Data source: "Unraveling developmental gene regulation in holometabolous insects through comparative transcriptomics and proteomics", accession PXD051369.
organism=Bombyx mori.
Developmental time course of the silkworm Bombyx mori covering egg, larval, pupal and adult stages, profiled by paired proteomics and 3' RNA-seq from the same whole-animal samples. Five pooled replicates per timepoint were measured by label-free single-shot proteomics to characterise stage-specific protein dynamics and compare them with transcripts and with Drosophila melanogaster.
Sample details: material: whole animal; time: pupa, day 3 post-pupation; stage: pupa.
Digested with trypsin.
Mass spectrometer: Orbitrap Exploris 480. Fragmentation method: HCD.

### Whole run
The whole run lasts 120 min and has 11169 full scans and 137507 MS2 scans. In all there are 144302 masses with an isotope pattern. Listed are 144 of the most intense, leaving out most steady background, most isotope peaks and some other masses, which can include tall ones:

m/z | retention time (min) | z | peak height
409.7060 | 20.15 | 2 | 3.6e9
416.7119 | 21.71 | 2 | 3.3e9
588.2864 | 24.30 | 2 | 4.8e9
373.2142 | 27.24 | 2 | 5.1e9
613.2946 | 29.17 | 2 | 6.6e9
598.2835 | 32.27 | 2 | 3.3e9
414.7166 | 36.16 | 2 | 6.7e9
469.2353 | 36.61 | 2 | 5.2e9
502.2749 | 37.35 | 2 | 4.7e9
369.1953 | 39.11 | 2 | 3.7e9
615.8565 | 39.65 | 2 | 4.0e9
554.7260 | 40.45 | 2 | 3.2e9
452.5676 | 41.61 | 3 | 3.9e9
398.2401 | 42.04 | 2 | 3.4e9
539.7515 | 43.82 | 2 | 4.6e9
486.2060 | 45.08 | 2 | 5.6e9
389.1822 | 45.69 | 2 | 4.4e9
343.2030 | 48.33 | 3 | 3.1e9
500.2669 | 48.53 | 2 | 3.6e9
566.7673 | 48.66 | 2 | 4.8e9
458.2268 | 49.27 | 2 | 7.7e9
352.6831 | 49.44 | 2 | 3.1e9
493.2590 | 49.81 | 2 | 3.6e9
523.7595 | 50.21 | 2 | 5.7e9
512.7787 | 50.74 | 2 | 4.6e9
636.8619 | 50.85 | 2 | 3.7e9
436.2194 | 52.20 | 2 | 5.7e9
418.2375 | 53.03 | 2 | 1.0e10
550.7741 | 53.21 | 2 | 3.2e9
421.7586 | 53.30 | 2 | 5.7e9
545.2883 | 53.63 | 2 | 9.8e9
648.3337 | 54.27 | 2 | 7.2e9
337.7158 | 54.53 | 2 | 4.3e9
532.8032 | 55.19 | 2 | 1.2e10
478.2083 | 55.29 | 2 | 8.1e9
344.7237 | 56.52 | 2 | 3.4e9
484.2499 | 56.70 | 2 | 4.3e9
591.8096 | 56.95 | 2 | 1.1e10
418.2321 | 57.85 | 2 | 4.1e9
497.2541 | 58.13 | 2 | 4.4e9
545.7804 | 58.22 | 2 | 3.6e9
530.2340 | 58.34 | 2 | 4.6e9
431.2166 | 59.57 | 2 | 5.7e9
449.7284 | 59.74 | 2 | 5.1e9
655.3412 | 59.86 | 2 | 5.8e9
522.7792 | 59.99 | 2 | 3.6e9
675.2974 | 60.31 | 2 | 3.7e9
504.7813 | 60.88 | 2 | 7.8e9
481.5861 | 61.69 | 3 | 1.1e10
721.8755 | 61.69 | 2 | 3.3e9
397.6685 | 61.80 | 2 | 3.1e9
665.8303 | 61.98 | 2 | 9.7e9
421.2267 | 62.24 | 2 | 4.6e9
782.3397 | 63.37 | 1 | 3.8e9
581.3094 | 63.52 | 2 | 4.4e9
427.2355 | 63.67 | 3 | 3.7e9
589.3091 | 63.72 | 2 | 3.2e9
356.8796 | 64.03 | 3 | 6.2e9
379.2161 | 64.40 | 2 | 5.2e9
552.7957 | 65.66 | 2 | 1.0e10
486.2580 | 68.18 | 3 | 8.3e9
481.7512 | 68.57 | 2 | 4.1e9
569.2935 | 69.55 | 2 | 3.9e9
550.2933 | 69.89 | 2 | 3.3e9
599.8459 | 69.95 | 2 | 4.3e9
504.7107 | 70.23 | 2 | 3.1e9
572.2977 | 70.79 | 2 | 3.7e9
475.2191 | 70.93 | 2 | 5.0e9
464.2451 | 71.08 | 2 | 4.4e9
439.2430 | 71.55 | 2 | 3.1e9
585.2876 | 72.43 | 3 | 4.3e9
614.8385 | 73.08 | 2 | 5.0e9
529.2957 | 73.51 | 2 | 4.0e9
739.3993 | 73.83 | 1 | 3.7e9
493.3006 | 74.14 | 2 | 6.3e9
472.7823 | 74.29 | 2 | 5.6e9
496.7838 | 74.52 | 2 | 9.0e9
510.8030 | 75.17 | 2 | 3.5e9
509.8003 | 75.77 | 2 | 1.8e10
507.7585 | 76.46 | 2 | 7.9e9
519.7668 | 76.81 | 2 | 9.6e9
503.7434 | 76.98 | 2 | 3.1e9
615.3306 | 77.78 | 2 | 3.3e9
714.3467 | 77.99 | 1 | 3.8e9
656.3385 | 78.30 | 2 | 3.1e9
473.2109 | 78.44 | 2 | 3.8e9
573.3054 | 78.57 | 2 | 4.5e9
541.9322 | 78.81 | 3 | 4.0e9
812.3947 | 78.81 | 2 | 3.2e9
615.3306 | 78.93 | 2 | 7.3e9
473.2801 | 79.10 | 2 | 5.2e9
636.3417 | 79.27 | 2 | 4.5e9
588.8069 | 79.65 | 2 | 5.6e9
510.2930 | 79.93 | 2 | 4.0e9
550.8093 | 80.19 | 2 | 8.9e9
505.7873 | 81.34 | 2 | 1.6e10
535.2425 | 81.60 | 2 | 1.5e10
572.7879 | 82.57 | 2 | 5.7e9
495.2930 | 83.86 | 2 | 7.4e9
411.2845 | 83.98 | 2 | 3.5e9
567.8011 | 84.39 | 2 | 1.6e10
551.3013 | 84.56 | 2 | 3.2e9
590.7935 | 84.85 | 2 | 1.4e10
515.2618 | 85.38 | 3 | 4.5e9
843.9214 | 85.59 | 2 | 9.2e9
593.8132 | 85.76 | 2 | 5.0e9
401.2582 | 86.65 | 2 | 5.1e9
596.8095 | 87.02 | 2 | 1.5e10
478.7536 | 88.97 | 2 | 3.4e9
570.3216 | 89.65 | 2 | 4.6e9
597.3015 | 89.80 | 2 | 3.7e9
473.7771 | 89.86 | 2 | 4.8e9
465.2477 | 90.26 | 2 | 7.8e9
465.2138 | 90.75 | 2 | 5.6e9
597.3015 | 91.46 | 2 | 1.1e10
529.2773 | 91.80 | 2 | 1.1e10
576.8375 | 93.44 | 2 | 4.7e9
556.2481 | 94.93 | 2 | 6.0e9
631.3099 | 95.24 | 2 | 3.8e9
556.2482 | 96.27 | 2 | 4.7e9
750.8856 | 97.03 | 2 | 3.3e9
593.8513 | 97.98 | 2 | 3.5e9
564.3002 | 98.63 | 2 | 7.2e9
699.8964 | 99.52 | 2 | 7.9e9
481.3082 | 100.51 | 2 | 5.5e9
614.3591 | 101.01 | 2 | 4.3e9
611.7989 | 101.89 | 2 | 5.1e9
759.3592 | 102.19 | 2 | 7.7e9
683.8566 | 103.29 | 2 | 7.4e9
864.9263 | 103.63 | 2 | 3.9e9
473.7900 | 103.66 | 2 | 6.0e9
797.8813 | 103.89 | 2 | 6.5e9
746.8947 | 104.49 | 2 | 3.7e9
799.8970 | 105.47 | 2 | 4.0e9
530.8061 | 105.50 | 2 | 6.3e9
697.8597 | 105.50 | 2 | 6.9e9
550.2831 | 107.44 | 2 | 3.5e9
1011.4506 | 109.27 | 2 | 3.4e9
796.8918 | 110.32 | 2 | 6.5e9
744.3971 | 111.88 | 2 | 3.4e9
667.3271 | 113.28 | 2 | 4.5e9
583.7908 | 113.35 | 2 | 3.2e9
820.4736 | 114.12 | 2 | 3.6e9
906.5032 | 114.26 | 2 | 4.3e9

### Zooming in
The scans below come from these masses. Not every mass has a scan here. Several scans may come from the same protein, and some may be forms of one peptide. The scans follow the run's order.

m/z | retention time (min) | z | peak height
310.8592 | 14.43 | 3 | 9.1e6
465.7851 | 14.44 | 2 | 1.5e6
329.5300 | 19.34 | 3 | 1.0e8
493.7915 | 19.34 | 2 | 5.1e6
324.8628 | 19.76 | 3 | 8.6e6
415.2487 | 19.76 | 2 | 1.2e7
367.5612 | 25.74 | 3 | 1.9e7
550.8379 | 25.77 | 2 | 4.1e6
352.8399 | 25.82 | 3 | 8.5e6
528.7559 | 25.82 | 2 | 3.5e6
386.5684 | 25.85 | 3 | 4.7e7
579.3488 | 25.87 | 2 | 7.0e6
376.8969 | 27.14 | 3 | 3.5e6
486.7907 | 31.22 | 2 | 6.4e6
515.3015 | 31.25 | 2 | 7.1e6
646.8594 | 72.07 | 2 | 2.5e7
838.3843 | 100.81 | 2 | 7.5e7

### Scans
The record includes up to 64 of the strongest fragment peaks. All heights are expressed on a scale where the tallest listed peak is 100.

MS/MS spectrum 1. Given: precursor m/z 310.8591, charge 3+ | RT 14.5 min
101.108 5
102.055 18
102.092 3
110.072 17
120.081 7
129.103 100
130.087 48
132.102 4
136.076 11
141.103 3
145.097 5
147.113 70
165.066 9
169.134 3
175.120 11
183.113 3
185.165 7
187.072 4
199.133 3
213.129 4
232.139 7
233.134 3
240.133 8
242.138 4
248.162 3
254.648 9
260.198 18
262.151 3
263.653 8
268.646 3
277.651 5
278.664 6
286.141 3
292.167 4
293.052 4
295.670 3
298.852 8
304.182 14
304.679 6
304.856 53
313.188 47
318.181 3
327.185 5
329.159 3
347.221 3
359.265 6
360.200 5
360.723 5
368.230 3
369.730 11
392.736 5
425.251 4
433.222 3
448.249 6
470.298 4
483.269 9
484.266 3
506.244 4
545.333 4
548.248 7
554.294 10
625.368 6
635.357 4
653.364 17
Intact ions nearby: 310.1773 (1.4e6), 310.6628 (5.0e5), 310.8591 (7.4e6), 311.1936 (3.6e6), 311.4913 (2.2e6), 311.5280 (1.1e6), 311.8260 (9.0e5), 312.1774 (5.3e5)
Putative peptide: EKKGEVIK
Probability: 99%
Assigned peaks: 101.108 = imm K, 102.055 = a1+, 129.103 = y1-H2O+, 130.087 = y1-NH3+, 147.113 = y1+, 187.072 = int. GE, 213.129 = b4-H2O++, 240.133 = b2-H2O+, 260.198 = y2+, 277.651 = b5-H2O++, 286.141 = int. GEV, 304.856 = p-H2O+++, 327.185 = b6-H2O++, 359.265 = y3+, 368.230 = b3-H2O+, 392.736 = b7++, 425.251 = b4-H2O+, 470.298 = y4-H2O+, 545.333 = y5+, 554.294 = b5-H2O+, 653.364 = b6-H2O+

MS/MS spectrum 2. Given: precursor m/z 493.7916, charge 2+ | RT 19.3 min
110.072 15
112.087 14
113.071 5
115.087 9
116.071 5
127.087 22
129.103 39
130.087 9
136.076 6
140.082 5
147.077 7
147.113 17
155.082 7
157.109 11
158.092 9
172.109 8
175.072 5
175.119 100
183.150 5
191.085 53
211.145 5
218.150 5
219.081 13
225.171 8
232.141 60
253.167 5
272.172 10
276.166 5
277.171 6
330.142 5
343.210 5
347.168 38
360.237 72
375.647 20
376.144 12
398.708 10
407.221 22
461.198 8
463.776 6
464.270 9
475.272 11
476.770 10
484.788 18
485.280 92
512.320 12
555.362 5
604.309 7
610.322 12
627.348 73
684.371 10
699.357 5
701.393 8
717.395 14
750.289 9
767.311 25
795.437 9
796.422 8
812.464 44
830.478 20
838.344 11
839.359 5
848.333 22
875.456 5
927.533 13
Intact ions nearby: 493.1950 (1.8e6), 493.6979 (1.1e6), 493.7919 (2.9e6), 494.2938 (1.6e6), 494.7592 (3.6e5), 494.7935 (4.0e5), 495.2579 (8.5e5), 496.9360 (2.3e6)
Putative peptide: RLIEN(+0.98)GKR
Probability: 99%
Assigned peaks: 112.087 = imm R-NH3, 157.109 = y1-H2O+, 158.092 = y1-NH3+, 175.119 = y1+, 253.167 = b2-NH3+, 343.210 = y3-NH3+, 360.237 = y3+, 484.788 = p-H2O++, 485.280 = p-NH3++, 512.320 = b4+, 604.309 = y5+, 610.322 = b5-NH3+, 627.348 = b5+, 684.371 = b6+, 717.395 = y6+, 795.437 = b7-NH3+, 812.464 = b7+, 830.478 = y7+

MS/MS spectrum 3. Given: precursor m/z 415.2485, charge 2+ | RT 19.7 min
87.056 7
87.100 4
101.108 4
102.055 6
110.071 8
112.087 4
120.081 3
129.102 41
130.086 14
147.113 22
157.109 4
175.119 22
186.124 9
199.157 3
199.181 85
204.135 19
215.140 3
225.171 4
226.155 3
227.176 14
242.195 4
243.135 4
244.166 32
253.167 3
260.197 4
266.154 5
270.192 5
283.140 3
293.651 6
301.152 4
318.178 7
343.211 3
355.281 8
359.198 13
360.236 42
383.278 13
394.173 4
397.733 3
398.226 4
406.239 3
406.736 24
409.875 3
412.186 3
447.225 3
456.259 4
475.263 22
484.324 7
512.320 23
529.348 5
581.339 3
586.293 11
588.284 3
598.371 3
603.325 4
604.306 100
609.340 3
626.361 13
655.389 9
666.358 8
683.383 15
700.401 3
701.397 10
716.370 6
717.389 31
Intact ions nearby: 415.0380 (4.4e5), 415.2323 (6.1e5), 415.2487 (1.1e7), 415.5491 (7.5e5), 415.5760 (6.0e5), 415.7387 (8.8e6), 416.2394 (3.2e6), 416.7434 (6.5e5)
Putative peptide: RLIENGK
Probability: 98%
Assigned peaks: 87.056 = imm N, 101.108 = imm K, 102.055 = imm E, 112.087 = imm R-NH3, 129.102 = y1-H2O+, 130.086 = y1-NH3+, 147.113 = y1+, 186.124 = y2-H2O+, 204.135 = y2+, 242.195 = a2+, 253.167 = b2-NH3+, 270.192 = b2+, 301.152 = y3-NH3+, 318.178 = y3+, 355.281 = a3+, 383.278 = b3+, 406.239 = p-H2O++, 406.736 = p-NH3++, 447.225 = y4+, 484.324 = a4+, 512.320 = b4+, 598.371 = a5+, 609.340 = b5-NH3+, 626.361 = b5+, 655.389 = a6+, 666.358 = b6-NH3+, 683.383 = b6+

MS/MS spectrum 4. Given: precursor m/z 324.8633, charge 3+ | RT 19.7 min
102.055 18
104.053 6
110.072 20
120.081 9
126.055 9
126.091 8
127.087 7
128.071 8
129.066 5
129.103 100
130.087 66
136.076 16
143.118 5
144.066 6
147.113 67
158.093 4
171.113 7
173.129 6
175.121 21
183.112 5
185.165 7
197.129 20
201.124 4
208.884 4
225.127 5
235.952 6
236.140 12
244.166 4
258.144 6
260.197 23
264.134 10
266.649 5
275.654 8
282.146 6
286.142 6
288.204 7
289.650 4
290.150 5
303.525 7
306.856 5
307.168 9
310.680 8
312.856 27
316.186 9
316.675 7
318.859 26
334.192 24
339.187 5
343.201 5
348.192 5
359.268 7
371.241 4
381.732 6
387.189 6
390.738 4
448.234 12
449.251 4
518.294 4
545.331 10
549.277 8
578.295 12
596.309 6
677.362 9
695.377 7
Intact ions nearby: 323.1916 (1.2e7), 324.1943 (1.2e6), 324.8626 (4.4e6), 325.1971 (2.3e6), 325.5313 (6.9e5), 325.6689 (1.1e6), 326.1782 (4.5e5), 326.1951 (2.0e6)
Against scan 1, this peptide measures about 42.01 Da heavier. Shared peaks include scan 1's y1+, y2+, y3+ and y5+.
Putative peptide: (+42.01)-EKKGEVIK
Probability: 75%
Assigned peaks: 102.055 = imm E, 129.103 = y1-H2O+, 130.087 = y1-NH3+, 144.066 = a1+, 147.113 = y1+, 236.140 = y4-NH3++, 260.197 = y2+, 282.146 = b2-H2O+, 286.142 = int. GEV, 318.859 = p-H2O+++, 348.192 = b6-H2O++, 359.268 = y3+, 545.331 = y5+, 596.309 = b5-H2O+, 695.377 = b6-H2O+

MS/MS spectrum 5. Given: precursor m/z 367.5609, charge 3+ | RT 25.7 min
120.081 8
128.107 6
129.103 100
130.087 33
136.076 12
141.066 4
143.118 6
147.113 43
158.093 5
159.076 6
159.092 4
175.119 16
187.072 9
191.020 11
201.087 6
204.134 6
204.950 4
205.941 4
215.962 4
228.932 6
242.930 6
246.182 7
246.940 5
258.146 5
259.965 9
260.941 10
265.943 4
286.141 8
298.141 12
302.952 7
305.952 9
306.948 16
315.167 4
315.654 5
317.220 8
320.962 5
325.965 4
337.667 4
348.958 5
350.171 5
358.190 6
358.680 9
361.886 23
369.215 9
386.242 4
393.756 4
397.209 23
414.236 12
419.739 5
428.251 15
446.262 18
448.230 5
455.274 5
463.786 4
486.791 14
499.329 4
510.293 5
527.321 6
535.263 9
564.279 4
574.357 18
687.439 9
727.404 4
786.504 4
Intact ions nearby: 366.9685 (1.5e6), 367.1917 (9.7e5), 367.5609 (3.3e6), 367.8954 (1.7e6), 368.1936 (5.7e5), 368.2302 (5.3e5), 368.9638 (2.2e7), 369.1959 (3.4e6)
Putative peptide: KGEVIKEAVK
Probability: 99%
Assigned peaks: 129.103 = y1-H2O+, 130.087 = y1-NH3+, 147.113 = y1+, 159.076 = int. GE-CO, 187.072 = int. GE, 201.087 = int. EA, 246.182 = y2+, 258.146 = int. KE, 286.141 = int. GEV, 298.141 = b3-NH3+, 315.167 = b3+, 317.220 = y3+, 361.886 = p-NH3+++, 386.242 = a4+, 393.756 = y7++, 397.209 = b4-NH3+, 414.236 = b4+, 419.739 = b8-NH3++, 428.251 = b8++, 446.262 = y4+, 486.791 = y9++, 510.293 = b5-NH3+, 527.321 = b5+, 574.357 = y5+, 687.439 = y6+, 786.504 = y7+

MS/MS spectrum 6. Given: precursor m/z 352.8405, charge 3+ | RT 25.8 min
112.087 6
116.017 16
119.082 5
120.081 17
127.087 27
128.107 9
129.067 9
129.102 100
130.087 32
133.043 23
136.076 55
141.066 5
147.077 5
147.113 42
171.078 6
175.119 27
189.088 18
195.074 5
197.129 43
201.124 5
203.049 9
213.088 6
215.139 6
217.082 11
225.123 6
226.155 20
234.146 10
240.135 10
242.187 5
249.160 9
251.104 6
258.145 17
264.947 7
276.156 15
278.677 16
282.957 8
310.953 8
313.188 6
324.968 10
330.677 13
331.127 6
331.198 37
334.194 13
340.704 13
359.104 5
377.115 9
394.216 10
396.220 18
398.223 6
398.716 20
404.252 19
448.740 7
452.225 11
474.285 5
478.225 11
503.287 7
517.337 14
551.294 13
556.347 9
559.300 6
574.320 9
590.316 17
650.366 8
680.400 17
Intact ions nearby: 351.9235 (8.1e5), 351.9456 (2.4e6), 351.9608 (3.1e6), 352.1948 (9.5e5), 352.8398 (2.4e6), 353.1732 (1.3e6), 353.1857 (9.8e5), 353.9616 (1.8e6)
Putative peptide: C(+57.02)SEYLKEK
Probability: 99%
Assigned peaks: 129.102 = y1-H2O+, 130.087 = y1-NH3+, 133.043 = a1+, 136.076 = imm Y, 147.113 = y1+, 258.145 = y2-H2O+, 276.156 = y2+, 340.704 = y5++, 359.104 = b3-H2O+, 377.115 = b3+, 396.220 = y6-H2O++, 404.252 = y3+, 448.740 = y7++, 517.337 = y4+, 680.400 = y5+

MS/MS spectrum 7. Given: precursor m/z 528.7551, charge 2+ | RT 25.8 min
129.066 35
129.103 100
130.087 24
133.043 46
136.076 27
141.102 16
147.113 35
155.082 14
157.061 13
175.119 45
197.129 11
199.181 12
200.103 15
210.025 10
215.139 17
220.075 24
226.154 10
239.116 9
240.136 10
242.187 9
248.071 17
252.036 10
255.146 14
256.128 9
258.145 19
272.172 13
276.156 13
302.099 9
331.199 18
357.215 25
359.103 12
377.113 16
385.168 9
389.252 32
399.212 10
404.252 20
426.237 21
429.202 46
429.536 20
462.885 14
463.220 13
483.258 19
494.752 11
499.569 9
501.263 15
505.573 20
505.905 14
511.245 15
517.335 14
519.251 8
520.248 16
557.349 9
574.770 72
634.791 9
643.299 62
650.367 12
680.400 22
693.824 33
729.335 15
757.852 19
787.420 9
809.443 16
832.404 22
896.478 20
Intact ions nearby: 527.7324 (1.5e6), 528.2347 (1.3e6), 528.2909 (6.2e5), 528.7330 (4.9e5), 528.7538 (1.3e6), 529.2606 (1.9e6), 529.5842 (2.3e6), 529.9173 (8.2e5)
Same neutral mass as scan 6, in a different charge state and at about the same time. Recurring here: that scan's b3+, y1+, y2+, y3+, y4+ and y5+.
Putative peptide: C(+57.02)SEYLKEK
Probability: 99%
Assigned peaks: 129.103 = y1-H2O+, 130.087 = y1-NH3+, 133.043 = a1+, 136.076 = imm Y, 147.113 = y1+, 220.075 = a2+, 248.071 = b2+, 258.145 = y2-H2O+, 276.156 = y2+, 359.103 = b3-H2O+, 377.113 = b3+, 404.252 = y3+, 517.335 = y4+, 520.248 = p-NH3++, 680.400 = y5+, 809.443 = y6+, 896.478 = y7+

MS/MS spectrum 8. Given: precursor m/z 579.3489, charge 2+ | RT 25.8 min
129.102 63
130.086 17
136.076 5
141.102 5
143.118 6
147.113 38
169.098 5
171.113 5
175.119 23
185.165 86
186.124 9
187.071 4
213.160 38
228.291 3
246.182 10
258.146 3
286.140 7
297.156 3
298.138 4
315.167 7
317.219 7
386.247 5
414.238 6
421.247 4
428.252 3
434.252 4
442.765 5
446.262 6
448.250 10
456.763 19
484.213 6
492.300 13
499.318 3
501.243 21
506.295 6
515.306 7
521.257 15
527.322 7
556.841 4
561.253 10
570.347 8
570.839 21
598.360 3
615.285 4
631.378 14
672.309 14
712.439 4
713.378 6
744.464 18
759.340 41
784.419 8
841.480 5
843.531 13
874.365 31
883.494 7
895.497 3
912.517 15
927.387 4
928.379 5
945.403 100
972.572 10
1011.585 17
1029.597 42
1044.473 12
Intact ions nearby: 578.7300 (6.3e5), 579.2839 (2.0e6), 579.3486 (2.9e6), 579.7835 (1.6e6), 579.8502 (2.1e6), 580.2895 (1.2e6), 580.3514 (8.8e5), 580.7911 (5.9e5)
Relative to scan 5, the neutral mass is about 57.02 Da heavier. The peaks in common include scan 5's b3+, b4+, b5+, y1+, y2+, y3+ and y4+. Moved by the same mass, divided by the ion's charge: that scan's b8++ to 456.763, y5+ to 631.378, y6+ to 744.464, y7+ to 843.531, y9++ to 515.306.
Putative peptide: KGEVIK(+57.02)EAVK
Probability: 90%
Assigned peaks: 129.102 = y1-H2O+, 130.086 = y1-NH3+, 147.113 = y1+, 169.098 = b2-NH3+, 186.124 = b2+, 246.182 = y2+, 286.140 = int. GEV, 297.156 = b3-H2O+, 298.138 = b3-NH3+, 315.167 = b3+, 317.219 = y3+, 414.238 = b4+, 421.247 = b7++, 428.252 = y4-H2O+, 446.262 = y4+, 448.250 = b8-NH3++, 456.763 = b8++, 506.295 = b9++, 515.306 = y9++, 527.322 = b5+, 570.347 = p-H2O++, 570.839 = p-NH3++, 631.378 = y5+, 712.439 = b6+, 744.464 = y6+, 841.480 = b7+, 843.531 = y7+, 895.497 = b8-NH3+, 912.517 = b8+, 972.572 = y8+, 1011.585 = b9+, 1029.597 = y9+

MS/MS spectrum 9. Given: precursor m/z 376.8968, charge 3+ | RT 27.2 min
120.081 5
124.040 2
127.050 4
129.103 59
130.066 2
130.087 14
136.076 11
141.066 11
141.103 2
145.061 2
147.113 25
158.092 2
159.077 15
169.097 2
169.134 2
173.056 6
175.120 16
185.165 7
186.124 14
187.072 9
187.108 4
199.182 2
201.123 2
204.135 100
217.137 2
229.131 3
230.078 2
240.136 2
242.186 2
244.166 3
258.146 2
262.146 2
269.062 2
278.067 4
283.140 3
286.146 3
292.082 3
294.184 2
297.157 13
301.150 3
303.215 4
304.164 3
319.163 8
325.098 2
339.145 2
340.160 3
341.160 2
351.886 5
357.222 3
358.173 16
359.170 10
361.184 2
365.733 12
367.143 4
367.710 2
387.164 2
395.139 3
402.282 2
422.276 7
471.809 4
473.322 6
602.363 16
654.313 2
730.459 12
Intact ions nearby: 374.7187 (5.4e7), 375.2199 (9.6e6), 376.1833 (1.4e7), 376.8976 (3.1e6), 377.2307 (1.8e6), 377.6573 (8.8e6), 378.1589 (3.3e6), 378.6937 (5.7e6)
Putative peptide: GEVIKEAVKR
Probability: 99%
Assigned peaks: 158.092 = y1-NH3+, 159.077 = a2+, 175.120 = y1+, 187.072 = b2+, 258.146 = a3+, 303.215 = y2+, 357.222 = y6-NH3++, 365.733 = y6++, 402.282 = y3+, 422.276 = y7++, 471.809 = y8++, 473.322 = y4+, 602.363 = y5+, 730.459 = y6+

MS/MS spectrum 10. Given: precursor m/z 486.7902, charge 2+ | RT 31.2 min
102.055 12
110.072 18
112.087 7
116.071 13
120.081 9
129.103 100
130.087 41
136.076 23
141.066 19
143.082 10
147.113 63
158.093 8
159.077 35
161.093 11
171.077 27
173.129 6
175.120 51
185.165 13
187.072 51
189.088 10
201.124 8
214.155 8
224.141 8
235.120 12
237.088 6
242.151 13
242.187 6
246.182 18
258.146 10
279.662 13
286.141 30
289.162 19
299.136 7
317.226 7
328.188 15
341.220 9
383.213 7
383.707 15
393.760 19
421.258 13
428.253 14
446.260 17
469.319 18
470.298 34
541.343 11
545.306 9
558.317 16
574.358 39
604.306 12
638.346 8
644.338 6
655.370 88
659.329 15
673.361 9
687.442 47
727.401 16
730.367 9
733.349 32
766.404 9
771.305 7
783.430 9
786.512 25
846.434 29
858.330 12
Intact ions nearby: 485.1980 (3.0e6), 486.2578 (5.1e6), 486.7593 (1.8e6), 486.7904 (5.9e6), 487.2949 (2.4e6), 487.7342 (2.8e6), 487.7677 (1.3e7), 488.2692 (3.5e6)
Compared with scan 5, this peptide measures about 128.10 Da lighter. The peaks in common include scan 5's y1+, y2+, y4+, y5+, y6+, y7+ and y7++. Moved by the same mass: scan 5's b3+ to 187.072 (b2+ here), b4+ to 286.141 (b3+ here).
Putative peptide: GEVIKEAVK
Probability: 99%
Assigned peaks: 102.055 = imm E, 129.103 = y1-H2O+, 130.087 = y1-NH3+, 147.113 = y1+, 159.077 = a2+, 187.072 = b2+, 246.182 = y2+, 258.146 = a3+, 286.141 = b3+, 393.760 = y7++, 428.253 = y4-H2O+, 446.260 = y4+, 470.298 = int. EVIK, 574.358 = y5+, 687.442 = y6+, 727.401 = b7+, 786.512 = y7+
Looks chimeric with: STQPHFVR (2+), giving 175.120 = y1+, 189.088 = b2+, 421.258 = y3+, 558.317 = y4+, 655.370 = y5+, 783.430 = y6+

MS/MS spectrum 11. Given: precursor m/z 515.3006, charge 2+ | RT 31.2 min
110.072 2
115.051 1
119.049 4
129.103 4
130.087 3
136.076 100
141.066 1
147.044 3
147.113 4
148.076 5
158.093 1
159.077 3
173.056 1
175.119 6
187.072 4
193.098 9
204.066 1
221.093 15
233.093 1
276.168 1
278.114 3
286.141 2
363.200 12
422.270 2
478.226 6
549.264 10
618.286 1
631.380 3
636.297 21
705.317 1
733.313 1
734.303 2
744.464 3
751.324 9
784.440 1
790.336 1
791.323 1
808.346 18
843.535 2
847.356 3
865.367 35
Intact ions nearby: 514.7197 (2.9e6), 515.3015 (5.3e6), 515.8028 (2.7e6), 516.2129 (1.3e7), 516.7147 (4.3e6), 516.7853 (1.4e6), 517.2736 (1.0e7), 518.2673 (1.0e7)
Putative peptide: GEVIK(+57.02)EAVK
Probability: 35%
Assigned peaks: 129.103 = y1-H2O+, 130.087 = y1-NH3+, 147.113 = y1+, 159.077 = a2+, 187.072 = b2+, 286.141 = b3+, 422.270 = y7++, 631.380 = y5+, 744.464 = y6+, 843.535 = y7+

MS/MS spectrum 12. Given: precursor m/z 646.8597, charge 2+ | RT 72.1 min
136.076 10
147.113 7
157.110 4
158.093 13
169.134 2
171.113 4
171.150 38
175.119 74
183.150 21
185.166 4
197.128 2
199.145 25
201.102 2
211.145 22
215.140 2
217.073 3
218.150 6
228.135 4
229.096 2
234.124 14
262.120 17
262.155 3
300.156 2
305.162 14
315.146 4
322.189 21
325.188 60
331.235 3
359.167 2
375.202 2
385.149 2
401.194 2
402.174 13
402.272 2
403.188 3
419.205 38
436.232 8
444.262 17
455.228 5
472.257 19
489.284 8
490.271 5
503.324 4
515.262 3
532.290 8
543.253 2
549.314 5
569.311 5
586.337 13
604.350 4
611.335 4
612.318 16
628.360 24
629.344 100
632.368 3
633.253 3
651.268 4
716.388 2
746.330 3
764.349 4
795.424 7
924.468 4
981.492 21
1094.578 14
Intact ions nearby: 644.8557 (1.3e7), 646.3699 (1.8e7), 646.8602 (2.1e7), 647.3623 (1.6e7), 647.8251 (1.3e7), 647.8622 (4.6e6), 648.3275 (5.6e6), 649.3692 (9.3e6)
Putative peptide: VVIGEYETAIAK
Probability: 99%
Assigned peaks: 136.076 = imm Y, 147.113 = y1+, 171.150 = a2+, 199.145 = b2+, 218.150 = y2+, 331.235 = y3+, 402.272 = y4+, 503.324 = y5+, 632.368 = y6+, 795.424 = y7+, 924.468 = y8+, 981.492 = y9+, 1094.578 = y10+

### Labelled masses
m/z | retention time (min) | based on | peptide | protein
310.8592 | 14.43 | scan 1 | EKKGEVIK | Low molecular mass lipoprotein PBMHP-6 (P09334)
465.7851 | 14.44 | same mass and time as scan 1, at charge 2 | EKKGEVIK | Low molecular mass lipoprotein PBMHP-6 (P09334)
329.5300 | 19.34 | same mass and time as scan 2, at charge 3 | RLIEN(+0.98)GKR | Low molecular mass lipoprotein PBMHP-6 (P09334)
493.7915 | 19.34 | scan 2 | RLIEN(+0.98)GKR | Low molecular mass lipoprotein PBMHP-6 (P09334)
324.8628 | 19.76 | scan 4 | (+42.01)-EKKGEVIK (uncertain) | Low molecular mass lipoprotein PBMHP-6 (P09334), if the peptide is right
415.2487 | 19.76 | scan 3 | RLIENGK | Low molecular mass lipoprotein PBMHP-6 (P09334)
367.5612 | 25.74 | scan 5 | KGEVIKEAVK | Low molecular mass lipoprotein PBMHP-6 (P09334)
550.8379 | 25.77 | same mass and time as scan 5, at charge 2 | KGEVIKEAVK | Low molecular mass lipoprotein PBMHP-6 (P09334)
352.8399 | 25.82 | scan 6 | C(+57.02)SEYLKEK | Low molecular mass lipoprotein PBMHP-6 (P09334)
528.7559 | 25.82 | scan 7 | C(+57.02)SEYLKEK | Low molecular mass lipoprotein PBMHP-6 (P09334)
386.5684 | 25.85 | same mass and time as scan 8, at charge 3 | KGEVIK(+57.02)EAVK | Low molecular mass lipoprotein PBMHP-6 (P09334)
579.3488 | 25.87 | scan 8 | KGEVIK(+57.02)EAVK | Low molecular mass lipoprotein PBMHP-6 (P09334)
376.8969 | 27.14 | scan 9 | GEVIKEAVKR | Low molecular mass lipoprotein PBMHP-6 (P09334)
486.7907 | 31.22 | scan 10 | GEVIKEAVK | Low molecular mass lipoprotein PBMHP-6 (P09334)
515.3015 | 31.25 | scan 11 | GEVIK(+57.02)EAVK (only a guess) | Low molecular mass lipoprotein PBMHP-6 (P09334), if the peptide is right
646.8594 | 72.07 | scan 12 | VVIGEYETAIAK | Low molecular mass lipoprotein PBMHP-6 (P09334)
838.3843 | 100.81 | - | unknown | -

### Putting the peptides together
- Scans 1, 2, 3, 5, 6, 7, 8, 9, 10 and 12: 8 peptides of Low molecular mass lipoprotein PBMHP-6 (P09334). These scans cover residues 37-74 of its 256 residues. Scans 4 and 11 may belong here too.